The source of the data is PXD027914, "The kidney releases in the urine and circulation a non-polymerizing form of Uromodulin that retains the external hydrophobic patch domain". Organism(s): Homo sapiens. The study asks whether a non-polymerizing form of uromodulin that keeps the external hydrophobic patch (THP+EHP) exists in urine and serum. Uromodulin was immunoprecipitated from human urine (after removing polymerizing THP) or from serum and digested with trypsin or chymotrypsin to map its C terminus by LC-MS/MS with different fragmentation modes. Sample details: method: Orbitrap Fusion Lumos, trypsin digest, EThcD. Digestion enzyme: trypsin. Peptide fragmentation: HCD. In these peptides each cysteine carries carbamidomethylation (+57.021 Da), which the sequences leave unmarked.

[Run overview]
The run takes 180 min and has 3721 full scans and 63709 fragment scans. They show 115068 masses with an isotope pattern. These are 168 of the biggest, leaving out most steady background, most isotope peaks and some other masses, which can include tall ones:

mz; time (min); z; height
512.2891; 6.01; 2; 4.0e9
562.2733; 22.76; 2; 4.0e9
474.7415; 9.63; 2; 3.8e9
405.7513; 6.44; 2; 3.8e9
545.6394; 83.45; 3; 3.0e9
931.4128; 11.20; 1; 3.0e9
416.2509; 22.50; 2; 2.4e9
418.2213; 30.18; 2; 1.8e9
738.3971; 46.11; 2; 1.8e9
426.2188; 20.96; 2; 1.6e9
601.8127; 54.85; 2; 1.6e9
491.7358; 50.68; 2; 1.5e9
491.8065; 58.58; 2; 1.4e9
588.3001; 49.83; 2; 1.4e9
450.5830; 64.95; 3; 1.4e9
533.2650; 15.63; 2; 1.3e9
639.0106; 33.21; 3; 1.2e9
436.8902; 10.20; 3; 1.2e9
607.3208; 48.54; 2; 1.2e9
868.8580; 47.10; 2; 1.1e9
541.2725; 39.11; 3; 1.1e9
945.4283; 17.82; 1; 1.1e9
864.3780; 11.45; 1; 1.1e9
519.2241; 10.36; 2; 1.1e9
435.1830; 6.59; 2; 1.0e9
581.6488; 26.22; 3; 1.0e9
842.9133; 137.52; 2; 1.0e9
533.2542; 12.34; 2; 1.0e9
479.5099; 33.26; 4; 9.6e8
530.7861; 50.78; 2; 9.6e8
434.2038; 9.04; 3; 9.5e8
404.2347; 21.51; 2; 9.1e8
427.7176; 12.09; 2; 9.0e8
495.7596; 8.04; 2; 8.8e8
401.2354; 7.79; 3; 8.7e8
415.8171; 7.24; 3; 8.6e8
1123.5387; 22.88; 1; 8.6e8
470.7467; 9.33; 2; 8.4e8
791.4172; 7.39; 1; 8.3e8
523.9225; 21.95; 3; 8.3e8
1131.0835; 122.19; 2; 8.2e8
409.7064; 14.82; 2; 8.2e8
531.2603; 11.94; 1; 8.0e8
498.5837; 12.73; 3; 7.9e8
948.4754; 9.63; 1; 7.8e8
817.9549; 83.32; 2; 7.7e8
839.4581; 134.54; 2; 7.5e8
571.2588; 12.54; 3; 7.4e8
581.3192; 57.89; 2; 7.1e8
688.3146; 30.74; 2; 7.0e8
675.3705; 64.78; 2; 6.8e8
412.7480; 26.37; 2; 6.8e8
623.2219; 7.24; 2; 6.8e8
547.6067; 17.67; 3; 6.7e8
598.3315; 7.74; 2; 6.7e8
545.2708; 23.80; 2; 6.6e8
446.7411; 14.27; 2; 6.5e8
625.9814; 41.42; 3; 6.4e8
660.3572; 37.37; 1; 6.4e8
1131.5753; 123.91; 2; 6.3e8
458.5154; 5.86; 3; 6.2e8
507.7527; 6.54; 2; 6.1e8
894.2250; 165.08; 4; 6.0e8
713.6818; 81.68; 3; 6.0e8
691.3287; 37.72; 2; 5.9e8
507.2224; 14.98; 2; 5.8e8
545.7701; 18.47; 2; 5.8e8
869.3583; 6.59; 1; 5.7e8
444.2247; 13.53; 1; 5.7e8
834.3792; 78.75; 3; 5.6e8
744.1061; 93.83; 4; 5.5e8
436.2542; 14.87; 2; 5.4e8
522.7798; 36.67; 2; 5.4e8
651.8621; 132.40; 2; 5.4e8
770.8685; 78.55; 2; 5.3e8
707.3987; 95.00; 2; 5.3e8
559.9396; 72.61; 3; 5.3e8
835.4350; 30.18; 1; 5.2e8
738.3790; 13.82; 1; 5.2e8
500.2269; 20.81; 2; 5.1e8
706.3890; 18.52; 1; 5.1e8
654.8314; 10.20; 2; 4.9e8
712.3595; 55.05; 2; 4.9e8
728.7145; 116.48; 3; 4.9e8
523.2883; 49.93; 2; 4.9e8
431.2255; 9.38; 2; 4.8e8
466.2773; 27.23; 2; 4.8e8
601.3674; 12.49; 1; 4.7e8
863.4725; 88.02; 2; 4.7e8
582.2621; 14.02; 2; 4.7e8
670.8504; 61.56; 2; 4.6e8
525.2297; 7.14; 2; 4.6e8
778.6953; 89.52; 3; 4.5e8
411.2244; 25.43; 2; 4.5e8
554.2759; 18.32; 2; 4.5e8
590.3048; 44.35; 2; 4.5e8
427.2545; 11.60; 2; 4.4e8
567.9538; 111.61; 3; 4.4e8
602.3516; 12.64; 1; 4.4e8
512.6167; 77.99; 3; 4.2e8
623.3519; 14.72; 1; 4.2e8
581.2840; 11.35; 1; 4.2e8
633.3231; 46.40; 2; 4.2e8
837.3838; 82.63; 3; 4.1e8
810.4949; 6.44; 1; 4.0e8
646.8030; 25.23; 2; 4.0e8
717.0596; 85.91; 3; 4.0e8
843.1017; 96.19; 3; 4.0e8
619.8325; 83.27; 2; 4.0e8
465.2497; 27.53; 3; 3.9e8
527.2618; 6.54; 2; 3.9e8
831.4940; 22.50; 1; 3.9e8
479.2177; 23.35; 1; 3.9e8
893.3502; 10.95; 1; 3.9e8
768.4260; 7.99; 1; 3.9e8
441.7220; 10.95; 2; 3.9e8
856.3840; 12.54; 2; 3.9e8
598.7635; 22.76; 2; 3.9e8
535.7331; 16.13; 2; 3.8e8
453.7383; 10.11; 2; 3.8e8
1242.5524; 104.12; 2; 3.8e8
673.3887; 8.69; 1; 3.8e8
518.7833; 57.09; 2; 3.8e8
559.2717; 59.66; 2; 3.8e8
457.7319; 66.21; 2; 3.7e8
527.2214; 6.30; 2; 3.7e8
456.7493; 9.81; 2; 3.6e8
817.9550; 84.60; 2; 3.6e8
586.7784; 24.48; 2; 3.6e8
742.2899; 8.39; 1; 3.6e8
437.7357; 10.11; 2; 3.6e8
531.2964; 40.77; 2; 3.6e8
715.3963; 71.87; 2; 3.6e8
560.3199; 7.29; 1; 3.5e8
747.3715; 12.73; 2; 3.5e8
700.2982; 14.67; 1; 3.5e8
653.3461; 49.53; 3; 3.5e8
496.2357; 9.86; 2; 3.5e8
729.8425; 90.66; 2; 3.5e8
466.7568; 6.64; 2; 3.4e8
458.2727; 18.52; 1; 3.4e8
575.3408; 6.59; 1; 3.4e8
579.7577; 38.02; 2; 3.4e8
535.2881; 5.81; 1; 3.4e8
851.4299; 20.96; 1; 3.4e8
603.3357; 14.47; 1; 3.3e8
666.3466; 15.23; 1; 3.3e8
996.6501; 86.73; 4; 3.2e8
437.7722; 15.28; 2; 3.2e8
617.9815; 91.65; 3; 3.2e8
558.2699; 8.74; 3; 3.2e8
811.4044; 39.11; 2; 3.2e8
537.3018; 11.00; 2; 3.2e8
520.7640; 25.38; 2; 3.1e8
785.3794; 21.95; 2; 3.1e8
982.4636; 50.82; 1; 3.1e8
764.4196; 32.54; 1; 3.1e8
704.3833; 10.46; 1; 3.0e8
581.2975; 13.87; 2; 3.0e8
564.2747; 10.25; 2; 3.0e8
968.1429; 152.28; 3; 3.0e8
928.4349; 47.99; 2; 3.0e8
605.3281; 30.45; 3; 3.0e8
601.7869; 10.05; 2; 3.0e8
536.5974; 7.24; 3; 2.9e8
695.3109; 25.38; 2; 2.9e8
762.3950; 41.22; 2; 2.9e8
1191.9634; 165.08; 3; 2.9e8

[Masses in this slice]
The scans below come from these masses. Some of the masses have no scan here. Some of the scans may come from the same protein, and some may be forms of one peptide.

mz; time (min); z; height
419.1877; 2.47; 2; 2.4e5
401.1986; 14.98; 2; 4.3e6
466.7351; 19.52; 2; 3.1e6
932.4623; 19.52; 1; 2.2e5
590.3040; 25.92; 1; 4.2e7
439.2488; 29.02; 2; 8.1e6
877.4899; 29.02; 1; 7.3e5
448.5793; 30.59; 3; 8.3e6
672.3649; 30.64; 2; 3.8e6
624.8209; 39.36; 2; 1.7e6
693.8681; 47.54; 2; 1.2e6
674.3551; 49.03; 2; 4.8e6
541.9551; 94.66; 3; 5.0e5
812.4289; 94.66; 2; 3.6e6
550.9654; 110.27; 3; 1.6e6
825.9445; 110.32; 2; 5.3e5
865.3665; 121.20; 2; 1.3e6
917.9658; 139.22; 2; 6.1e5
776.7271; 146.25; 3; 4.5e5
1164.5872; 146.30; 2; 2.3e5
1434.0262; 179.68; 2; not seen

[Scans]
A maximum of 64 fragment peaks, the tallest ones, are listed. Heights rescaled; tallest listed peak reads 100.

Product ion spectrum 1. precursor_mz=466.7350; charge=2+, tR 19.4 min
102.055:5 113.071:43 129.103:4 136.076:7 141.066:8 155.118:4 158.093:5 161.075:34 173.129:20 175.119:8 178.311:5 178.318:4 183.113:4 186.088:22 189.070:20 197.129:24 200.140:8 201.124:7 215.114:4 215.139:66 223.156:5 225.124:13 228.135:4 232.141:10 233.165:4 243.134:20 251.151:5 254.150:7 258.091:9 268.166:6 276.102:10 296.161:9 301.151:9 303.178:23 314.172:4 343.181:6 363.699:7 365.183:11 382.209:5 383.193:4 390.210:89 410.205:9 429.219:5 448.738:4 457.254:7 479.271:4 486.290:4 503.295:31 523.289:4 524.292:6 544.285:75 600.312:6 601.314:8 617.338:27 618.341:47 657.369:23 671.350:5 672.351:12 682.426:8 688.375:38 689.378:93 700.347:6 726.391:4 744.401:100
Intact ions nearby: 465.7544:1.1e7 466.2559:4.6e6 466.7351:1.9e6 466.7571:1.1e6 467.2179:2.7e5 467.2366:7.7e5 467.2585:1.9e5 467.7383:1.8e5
Top candidate: GMSISRPNA
Match probability: 99%
From: Beta-1,4-galactosyltransferase 1 (B4GALT1, P15291)
Matched peaks: 161.075 -> a2 | 186.088 -> y2-18 | 189.070 -> b2 | 258.091 -> b3-18 | 276.102 -> b3 | 301.151 -> y3 | 363.699 -> y7-18(2+) | 429.219 -> y8-18(2+) | 457.254 -> y4 | 544.285 -> y5 | 657.369 -> y6 | 726.391 -> y7-18 | 744.401 -> y7

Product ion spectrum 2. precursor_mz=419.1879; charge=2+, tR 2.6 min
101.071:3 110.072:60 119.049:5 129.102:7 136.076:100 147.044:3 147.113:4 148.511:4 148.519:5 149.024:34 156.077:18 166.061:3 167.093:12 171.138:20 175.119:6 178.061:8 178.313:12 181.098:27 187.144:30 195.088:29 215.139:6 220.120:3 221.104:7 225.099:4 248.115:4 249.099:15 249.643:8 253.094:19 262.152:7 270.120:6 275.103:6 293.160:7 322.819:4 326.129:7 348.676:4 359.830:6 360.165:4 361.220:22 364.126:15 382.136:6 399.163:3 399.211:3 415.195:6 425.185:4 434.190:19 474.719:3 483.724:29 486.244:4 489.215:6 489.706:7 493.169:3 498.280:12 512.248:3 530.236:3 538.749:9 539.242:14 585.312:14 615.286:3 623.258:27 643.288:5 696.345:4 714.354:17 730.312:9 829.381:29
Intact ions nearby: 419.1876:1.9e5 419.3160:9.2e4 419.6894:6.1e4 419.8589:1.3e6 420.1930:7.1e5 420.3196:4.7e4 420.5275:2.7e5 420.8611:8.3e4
Top candidate: GHMLENH
Match probability: 98%
From: Inter-alpha-trypsin inhibitor heavy chain H1 (ITIH1, P19827)
Matched peaks: 110.072 -> immonium H | 156.077 -> y1 | 167.093 -> a2 | 195.088 -> b2 | 248.115 -> y4-17(2+) | 253.094 -> y2-17 | 270.120 -> y2 | 326.129 -> b3 | 382.136 -> y3-17 | 399.163 -> y3 | 512.248 -> y4 | 643.288 -> y5

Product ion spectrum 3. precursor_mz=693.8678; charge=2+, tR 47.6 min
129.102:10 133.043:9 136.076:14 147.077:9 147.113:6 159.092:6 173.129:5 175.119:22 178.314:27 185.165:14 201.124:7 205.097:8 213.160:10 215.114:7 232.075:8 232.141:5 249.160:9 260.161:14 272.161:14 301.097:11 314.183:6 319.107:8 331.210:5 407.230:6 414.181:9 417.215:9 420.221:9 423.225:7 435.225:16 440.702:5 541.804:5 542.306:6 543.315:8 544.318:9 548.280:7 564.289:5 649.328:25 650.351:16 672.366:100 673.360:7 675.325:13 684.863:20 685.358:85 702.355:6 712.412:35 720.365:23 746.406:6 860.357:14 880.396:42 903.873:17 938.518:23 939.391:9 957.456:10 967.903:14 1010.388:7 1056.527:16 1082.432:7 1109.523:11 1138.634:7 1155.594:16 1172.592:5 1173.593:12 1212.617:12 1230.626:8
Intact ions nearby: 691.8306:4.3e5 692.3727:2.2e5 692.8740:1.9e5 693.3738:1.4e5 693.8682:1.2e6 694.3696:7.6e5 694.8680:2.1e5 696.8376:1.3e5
Top candidate: [Carbamyl]-GMSISRPNAVVGR
Match probability: 80%
From: Beta-1,4-galactosyltransferase 1 (B4GALT1, P15291), if the peptide is right
Matched peaks: 175.119 -> y1 | 215.114 -> y2-17 | 232.075 -> b2 | 232.141 -> y2 | 301.097 -> b3-18 | 314.183 -> y3-17 | 319.107 -> b3 | 331.210 -> y3 | 414.181 -> b4-18 | 675.325 -> b6 | 684.863 -> precursor-18(2+) | 685.358 -> precursor-17(2+) | 712.412 -> y7 | 938.518 -> y9-17 | 957.456 -> b9 | 1056.527 -> b10 | 1138.634 -> y11-17 | 1155.594 -> b11 | 1212.617 -> b12

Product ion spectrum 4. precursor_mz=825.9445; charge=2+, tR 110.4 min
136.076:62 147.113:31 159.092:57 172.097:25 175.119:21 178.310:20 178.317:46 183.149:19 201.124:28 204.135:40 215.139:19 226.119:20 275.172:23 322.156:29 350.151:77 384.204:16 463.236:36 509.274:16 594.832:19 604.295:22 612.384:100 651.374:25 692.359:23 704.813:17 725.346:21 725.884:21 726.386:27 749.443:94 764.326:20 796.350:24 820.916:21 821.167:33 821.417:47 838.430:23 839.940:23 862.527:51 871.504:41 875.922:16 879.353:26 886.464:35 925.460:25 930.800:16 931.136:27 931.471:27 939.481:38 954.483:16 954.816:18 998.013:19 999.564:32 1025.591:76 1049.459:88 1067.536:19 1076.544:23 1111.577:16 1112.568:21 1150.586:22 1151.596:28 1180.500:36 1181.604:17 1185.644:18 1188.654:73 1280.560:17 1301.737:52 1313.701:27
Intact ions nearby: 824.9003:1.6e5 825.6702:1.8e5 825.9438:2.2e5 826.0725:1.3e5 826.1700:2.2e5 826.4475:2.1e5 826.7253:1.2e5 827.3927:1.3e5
Top candidate: YWLYYLHPVLQR
Match probability: 99%
From: Beta-1,4-galactosyltransferase 1 (B4GALT1, P15291)
Matched peaks: 136.076 -> immonium Y | 159.092 -> immonium W | 175.119 -> y1 | 322.156 -> a2 | 350.151 -> b2 | 463.236 -> b3 | 594.832 -> y9(2+) | 612.384 -> y5 | 651.374 -> y10(2+) | 749.443 -> y6 | 862.527 -> y7 | 1025.591 -> y8 | 1188.654 -> y9 | 1301.737 -> y10

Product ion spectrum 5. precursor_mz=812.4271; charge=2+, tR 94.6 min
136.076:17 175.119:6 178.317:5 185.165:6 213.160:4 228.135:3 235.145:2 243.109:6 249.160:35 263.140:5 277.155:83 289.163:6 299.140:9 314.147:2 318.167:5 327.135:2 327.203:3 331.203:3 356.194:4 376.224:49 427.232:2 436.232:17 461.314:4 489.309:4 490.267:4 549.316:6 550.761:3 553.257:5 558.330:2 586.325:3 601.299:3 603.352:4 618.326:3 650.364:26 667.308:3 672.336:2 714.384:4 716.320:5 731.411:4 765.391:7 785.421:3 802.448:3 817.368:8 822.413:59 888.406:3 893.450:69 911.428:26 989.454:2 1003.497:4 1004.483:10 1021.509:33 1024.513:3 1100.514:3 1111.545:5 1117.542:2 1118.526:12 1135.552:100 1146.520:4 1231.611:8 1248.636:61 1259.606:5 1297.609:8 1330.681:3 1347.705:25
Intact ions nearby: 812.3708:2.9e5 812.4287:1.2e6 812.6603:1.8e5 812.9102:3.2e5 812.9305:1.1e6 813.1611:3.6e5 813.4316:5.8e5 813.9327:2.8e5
Top candidate: IYVINQAGDTIFNR
Match probability: 99%
From: Beta-1,4-galactosyltransferase 1 (B4GALT1, P15291)
Matched peaks: 136.076 -> immonium Y | 175.119 -> y1 | 185.165 -> int. VI-28 | 213.160 -> int. VI | 228.135 -> int. IN | 235.145 -> int. YV-28 | 243.109 -> int. NQ | 249.160 -> a2 | 263.140 -> int. YV | 277.155 -> b2 | 289.163 -> y2 | 314.147 -> int. NQA | 327.203 -> int. VIN | 356.194 -> int. INQ | 376.224 -> b3 | 427.232 -> int. INQA | 436.232 -> y3 | 461.314 -> a4 | 489.309 -> b4 | 490.267 -> int. YVIN | 549.316 -> y4 | 586.325 -> b5-17 | 603.352 -> b5 | 650.364 -> y5 | 714.384 -> b6-17 | 731.411 -> b6 | 765.391 -> y6 | 785.421 -> b7-17 | 802.448 -> b7 | 822.413 -> y7 | 893.450 -> y8 | 1003.497 -> y9-18 | 1004.483 -> y9-17 | 1021.509 -> y9 | 1117.542 -> y10-18 | 1118.526 -> y10-17 | 1135.552 -> y10 | 1231.611 -> y11-17 | 1248.636 -> y11 | 1330.681 -> y12-17 | 1347.705 -> y12

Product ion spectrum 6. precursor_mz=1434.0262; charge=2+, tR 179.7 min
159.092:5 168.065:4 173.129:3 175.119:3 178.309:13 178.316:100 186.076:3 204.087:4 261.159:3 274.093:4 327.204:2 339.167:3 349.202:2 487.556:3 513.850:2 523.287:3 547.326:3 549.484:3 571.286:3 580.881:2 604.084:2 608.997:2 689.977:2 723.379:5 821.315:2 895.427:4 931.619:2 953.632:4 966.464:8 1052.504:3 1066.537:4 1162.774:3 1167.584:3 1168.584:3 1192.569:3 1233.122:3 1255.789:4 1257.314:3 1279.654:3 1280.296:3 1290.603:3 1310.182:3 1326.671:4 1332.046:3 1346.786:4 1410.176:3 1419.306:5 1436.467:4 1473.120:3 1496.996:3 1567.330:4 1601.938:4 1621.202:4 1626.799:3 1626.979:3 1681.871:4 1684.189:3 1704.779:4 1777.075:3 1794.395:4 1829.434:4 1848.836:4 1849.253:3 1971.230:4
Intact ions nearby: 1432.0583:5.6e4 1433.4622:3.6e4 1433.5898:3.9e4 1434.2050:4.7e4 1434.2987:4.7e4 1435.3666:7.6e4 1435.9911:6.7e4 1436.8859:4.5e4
Top candidate: unassigned

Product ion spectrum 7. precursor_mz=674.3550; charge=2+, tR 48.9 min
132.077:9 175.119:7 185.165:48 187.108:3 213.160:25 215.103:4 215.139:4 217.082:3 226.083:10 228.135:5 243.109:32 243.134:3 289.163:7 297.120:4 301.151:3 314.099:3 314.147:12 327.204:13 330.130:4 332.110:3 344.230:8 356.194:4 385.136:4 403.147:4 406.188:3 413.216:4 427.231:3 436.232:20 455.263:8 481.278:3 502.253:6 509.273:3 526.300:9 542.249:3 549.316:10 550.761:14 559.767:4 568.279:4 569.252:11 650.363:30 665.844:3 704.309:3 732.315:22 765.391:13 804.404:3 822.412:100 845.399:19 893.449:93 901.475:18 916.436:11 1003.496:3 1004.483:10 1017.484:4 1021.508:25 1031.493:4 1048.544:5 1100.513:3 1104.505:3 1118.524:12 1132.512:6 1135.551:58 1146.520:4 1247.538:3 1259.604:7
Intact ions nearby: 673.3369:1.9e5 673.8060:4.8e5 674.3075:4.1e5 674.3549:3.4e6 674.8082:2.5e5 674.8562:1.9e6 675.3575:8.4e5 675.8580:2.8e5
Relative to scan 5, this peptide measures about 276.14 Da lighter. The peaks in common include scan 5's y3, y4, y5, y6, y7, y8, y9 and y10. Moved by the same mass: scan 5's b4 to 213.160 (b2 here), b5 to 327.204 (b3 here), b6 to 455.263 (b4 here), b7 to 526.300 (b5 here).
Top candidate: VINQAGDTIFNR
Match probability: 99%
From: Beta-1,4-galactosyltransferase 1 (B4GALT1, P15291)
Matched peaks: 175.119 -> y1 | 185.165 -> a2 | 213.160 -> b2 | 215.139 -> int. TI | 217.082 -> int. DT | 228.135 -> int. IN | 243.109 -> int. NQ | 289.163 -> y2 | 314.147 -> int. NQA | 327.204 -> b3 | 356.194 -> int. INQ | 427.231 -> int. INQA | 436.232 -> y3 | 455.263 -> b4 | 502.253 -> y9-18(2+) | 509.273 -> b5-17 | 526.300 -> b5 | 549.316 -> y4 | 559.767 -> y10-17(2+) | 568.279 -> y10(2+) | 650.363 -> y5 | 665.844 -> precursor-17(2+) | 765.391 -> y6 | 804.404 -> y7-18 | 822.412 -> y7 | 893.449 -> y8 | 1003.496 -> y9-18 | 1004.483 -> y9-17 | 1021.508 -> y9 | 1118.524 -> y10-17 | 1135.551 -> y10

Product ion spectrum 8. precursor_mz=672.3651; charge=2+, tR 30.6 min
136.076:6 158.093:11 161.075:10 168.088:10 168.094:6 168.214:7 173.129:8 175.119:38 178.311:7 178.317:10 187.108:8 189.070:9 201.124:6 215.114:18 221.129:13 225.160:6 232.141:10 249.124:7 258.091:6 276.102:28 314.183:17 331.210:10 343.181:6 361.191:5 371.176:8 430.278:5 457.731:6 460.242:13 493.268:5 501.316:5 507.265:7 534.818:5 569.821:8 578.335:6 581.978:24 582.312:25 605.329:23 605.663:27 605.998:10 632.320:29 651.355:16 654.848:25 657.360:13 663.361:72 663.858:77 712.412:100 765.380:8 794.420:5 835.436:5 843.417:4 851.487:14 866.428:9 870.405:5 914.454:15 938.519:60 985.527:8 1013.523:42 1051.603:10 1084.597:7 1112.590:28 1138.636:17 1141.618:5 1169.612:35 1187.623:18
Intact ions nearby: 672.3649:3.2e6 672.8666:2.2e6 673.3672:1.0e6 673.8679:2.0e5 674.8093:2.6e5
Relative to scan 1, this peptide measures about 411.26 Da heavier. The peaks in common include that scan's b2 and b3. Shifted by that mass: that scan's y3 to 712.412 (y7 here).
Top candidate: GMSISRPNAVVGR
Match probability: 99%
From: Beta-1,4-galactosyltransferase 1 (B4GALT1, P15291)
Matched peaks: 158.093 -> y1-17 | 161.075 -> a2 | 173.129 -> int. SI-28 | 175.119 -> y1 | 189.070 -> b2 | 201.124 -> int. SI | 215.114 -> y2-17 | 232.141 -> y2 | 258.091 -> b3-18 | 276.102 -> b3 | 314.183 -> y3-17 | 331.210 -> y3 | 371.176 -> b4-18 | 430.278 -> y4 | 457.731 -> b9(2+) | 501.316 -> y5 | 507.265 -> b10(2+) | 534.818 -> y10(2+) | 569.821 -> y11-17(2+) | 578.335 -> y11(2+) | 632.320 -> b6 | 663.361 -> precursor-18(2+) | 663.858 -> precursor-17(2+) | 712.412 -> y7 | 843.417 -> b8 | 851.487 -> y8-17 | 914.454 -> b9 | 938.519 -> y9-17 | 985.527 -> a10 | 1013.523 -> b10 | 1051.603 -> y10-17 | 1084.597 -> a11 | 1112.590 -> b11 | 1138.636 -> y11-17 | 1141.618 -> a12 | 1169.612 -> b12

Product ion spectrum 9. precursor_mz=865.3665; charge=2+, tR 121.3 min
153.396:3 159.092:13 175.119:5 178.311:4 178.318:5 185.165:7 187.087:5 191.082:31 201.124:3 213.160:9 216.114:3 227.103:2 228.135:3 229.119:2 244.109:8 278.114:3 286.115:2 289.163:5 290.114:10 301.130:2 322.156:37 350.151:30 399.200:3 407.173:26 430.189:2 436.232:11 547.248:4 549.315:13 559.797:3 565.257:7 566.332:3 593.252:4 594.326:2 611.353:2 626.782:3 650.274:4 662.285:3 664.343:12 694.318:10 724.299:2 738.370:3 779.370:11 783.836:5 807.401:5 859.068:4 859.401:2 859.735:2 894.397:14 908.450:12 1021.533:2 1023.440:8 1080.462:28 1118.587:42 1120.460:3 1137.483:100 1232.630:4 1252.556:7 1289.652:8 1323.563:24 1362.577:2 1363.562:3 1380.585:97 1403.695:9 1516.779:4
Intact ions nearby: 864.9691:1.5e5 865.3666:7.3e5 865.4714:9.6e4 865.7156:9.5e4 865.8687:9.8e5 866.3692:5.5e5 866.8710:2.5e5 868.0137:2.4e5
Top candidate: YWGWGGEDDDIFNR
Match probability: 99%
From: Beta-1,4-galactosyltransferase 1 (B4GALT1, P15291) (or a close relative)
Matched peaks: 159.092 -> immonium W | 175.119 -> y1 | 201.124 -> int. DI-28 | 216.114 -> int. WG-28 | 229.119 -> int. DI | 244.109 -> int. WG | 289.163 -> y2 | 301.130 -> int. GWG | 322.156 -> a2 | 350.151 -> b2 | 407.173 -> b3 | 430.189 -> int. WGW | 436.232 -> y3 | 549.315 -> y4 | 565.257 -> a4 | 593.252 -> b4 | 650.274 -> b5 | 662.285 -> y11(2+) | 664.343 -> y5 | 779.370 -> y6 | 783.836 -> y13(2+) | 894.397 -> y7 | 1023.440 -> y8 | 1080.462 -> y9 | 1120.460 -> y10-17 | 1137.483 -> y10 | 1323.563 -> y11 | 1362.577 -> y12-18 | 1363.562 -> y12-17 | 1380.585 -> y12

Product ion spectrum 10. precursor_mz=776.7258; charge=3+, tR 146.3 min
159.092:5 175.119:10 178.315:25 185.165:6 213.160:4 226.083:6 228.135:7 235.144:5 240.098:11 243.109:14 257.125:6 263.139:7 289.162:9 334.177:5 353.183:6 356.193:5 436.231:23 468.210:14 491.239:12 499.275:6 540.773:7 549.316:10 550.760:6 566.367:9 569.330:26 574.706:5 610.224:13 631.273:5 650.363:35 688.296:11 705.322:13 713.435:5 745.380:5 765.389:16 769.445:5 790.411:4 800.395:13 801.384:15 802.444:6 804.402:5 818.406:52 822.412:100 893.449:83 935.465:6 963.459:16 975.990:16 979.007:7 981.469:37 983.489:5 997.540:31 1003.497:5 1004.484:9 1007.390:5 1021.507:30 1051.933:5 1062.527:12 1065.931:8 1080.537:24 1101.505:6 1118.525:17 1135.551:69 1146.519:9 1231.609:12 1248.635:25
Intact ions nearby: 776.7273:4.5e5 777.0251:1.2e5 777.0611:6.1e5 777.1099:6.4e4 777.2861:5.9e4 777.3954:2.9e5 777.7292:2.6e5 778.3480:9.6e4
Against scan 5, the neutral mass is about 704.32 Da heavier. The peaks in common include that scan's y4, y5, y6, y7, y8, y9, y10 and y11. Moved by the same mass: scan 5's b2 to 981.469 (b8 here), b3 to 1080.537 (b9 here).
Top candidate: QQLDYGIYVINQAGDTIFNR
Match probability: 99%
From: Beta-1,4-galactosyltransferase 1 (B4GALT1, P15291)
Matched peaks: 175.119 -> y1 | 185.165 -> int. VI-28 | 213.160 -> int. VI | 228.135 -> int. IN | 235.144 -> int. YV-28 | 240.098 -> b2-17 | 243.109 -> int. NQ | 257.125 -> b2 | 263.139 -> int. YV | 289.162 -> y2 | 334.177 -> int. YGI | 353.183 -> b3-17 | 356.193 -> int. INQ | 436.231 -> y3 | 468.210 -> b4-17 | 549.316 -> y4 | 631.273 -> b5-17 | 650.363 -> y5 | 688.296 -> b6-17 | 705.322 -> b6 | 765.389 -> y6 | 790.411 -> a7 | 800.395 -> b7-18 | 801.384 -> b7-17 | 804.402 -> y7-18 | 818.406 -> b7 | 822.412 -> y7 | 893.449 -> y8 | 963.459 -> b8-18 | 981.469 -> b8 | 1003.497 -> y9-18 | 1004.484 -> y9-17 | 1021.507 -> y9 | 1062.527 -> b9-18 | 1080.537 -> b9 | 1118.525 -> y10-17 | 1135.551 -> y10 | 1231.609 -> y11-17 | 1248.635 -> y11

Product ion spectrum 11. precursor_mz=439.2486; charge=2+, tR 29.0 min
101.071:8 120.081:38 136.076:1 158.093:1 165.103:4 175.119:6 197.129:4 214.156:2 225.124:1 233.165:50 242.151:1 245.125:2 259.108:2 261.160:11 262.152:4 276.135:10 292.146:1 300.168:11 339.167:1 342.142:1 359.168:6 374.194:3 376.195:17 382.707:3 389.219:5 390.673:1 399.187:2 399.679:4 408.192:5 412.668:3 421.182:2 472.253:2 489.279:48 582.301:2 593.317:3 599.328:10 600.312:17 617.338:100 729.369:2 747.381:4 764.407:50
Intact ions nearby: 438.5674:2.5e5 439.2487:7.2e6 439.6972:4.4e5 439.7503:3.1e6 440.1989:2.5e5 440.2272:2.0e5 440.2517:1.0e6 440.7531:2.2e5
Top candidate: IFQINSR
Match probability: 99%
From: Lysozyme C (LYZ, P61626) (or a close relative)
Matched peaks: 101.071 -> immonium Q | 120.081 -> immonium F | 158.093 -> y1-17 | 175.119 -> y1 | 214.156 -> int. QI-28 | 233.165 -> a2 | 242.151 -> int. QI | 245.125 -> y2-17 | 261.160 -> b2 | 262.152 -> y2 | 276.135 -> int. FQ | 300.168 -> y5-18(2+) | 359.168 -> y3-17 | 374.194 -> y6-17(2+) | 376.195 -> y3 | 382.707 -> y6(2+) | 389.219 -> b3 | 472.253 -> y4-17 | 489.279 -> y4 | 600.312 -> y5-17 | 617.338 -> y5 | 747.381 -> y6-17 | 764.407 -> y6

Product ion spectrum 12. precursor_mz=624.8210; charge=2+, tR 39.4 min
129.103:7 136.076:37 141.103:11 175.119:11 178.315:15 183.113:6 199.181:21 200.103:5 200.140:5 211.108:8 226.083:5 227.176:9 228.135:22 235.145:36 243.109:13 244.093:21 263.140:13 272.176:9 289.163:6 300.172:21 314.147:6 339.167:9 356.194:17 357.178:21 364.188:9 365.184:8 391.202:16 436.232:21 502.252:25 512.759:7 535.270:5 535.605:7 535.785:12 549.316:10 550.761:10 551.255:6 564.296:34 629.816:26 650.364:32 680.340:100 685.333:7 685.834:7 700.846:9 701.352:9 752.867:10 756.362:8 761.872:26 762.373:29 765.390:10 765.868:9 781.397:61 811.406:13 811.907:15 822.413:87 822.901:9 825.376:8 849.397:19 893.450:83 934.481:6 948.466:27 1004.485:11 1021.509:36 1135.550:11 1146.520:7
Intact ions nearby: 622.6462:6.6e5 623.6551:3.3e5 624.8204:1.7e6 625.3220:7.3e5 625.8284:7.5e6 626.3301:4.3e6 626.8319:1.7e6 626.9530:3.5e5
Against scan 7, this peptide measures about 99.07 Da lighter. Recurring here: scan 7's y3, y4, y5, y6, y7, y8, y9 and y10. Moved by the same mass: that scan's b3 to 228.135 (b2 here), b4 to 356.194 (b3 here).
Top candidate: INQAGDTIFNR
Match probability: 99%
From: Beta-1,4-galactosyltransferase 1 (B4GALT1, P15291)
Matched peaks: 175.119 -> y1 | 200.140 -> a2 | 211.108 -> b2-17 | 228.135 -> b2 | 244.093 -> int. AGD | 289.163 -> y2 | 314.147 -> int. NQA | 339.167 -> b3-17 | 356.194 -> b3 | 436.232 -> y3 | 502.252 -> y9-18(2+) | 549.316 -> y4 | 650.364 -> y5 | 765.390 -> y6 | 822.413 -> y7 | 893.450 -> y8 | 1004.485 -> y9-17 | 1021.509 -> y9 | 1135.550 -> y10

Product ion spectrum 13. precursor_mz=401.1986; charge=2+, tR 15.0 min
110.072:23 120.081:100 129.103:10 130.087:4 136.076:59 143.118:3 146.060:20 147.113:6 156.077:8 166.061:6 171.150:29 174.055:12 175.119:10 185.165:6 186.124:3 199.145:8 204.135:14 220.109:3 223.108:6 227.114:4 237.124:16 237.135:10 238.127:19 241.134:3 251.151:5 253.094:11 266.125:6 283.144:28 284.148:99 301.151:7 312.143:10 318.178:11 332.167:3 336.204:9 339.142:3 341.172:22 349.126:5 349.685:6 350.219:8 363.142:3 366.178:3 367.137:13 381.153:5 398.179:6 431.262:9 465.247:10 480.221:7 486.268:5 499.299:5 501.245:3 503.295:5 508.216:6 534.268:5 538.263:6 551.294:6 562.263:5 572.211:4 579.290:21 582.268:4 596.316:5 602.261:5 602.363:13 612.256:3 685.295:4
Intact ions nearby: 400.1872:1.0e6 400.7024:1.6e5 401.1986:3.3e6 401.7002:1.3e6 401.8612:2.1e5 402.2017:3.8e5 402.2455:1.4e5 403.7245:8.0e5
Top candidate: unassigned

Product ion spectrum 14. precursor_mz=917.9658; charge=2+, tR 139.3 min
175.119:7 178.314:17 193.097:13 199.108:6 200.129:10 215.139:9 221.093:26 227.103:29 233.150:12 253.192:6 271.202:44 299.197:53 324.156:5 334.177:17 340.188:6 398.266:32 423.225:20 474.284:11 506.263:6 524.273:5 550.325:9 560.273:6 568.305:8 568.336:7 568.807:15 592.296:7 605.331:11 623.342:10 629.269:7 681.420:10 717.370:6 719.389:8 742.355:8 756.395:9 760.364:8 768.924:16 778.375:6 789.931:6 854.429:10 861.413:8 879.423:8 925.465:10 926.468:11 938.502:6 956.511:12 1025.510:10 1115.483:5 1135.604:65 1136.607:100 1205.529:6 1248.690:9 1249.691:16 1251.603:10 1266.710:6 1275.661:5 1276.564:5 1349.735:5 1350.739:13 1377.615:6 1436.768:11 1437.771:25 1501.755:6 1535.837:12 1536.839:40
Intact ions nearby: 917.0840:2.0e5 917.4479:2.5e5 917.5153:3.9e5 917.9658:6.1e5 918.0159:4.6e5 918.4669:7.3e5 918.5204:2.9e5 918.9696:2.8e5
Top candidate: GYLPEPVTVTWNSGTLT
Match probability: 99%
Matched peaks: 193.097 -> a2 | 215.139 -> y2-18 | 221.093 -> b2 | 233.150 -> y2 | 334.177 -> b3 | 560.273 -> b5 | 592.296 -> y6 | 756.395 -> b7 | 760.364 -> y7-18 | 778.375 -> y7 | 861.413 -> y8-18 | 879.423 -> y8 | 938.502 -> b9-18 | 956.511 -> b9 | 1275.661 -> y12

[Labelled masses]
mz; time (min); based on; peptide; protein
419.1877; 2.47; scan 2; GHMLENH; ITIH1
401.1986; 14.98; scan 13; unlabelled; -
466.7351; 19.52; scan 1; GMSISRPNA; B4GALT1
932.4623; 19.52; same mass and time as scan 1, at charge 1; GMSISRPNA; B4GALT1
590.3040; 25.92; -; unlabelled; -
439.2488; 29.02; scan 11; IFQINSR; LYZ (or a close relative)
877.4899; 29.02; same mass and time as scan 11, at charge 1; IFQINSR; LYZ (or a close relative)
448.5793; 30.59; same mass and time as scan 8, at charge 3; GMSISRPNAVVGR; B4GALT1
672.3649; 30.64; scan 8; GMSISRPNAVVGR; B4GALT1
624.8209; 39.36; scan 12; INQAGDTIFNR; B4GALT1
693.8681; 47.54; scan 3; [Carbamyl]-GMSISRPNAVVGR (uncertain); B4GALT1, if the peptide is right
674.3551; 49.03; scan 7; VINQAGDTIFNR; B4GALT1
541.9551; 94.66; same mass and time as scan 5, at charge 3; IYVINQAGDTIFNR; B4GALT1
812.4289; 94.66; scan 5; IYVINQAGDTIFNR; B4GALT1
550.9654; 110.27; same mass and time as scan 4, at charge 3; YWLYYLHPVLQR; B4GALT1
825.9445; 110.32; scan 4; YWLYYLHPVLQR; B4GALT1
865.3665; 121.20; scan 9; YWGWGGEDDDIFNR; B4GALT1 (or a close relative)
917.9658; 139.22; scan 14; GYLPEPVTVTWNSGTLT; -
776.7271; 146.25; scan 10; QQLDYGIYVINQAGDTIFNR; B4GALT1
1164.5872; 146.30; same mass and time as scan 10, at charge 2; QQLDYGIYVINQAGDTIFNR; B4GALT1
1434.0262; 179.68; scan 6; unlabelled; -

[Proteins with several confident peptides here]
- Scans 1, 4, 5, 7, 8, 9, 10 and 12: 8 peptides of Beta-1,4-galactosyltransferase 1 (B4GALT1, P15291). These scans cover residues 193-224, 307-320 and 325-337 of its 398 residues. 1 of the peptides could also come from a close relative. Scan 3 may belong here too.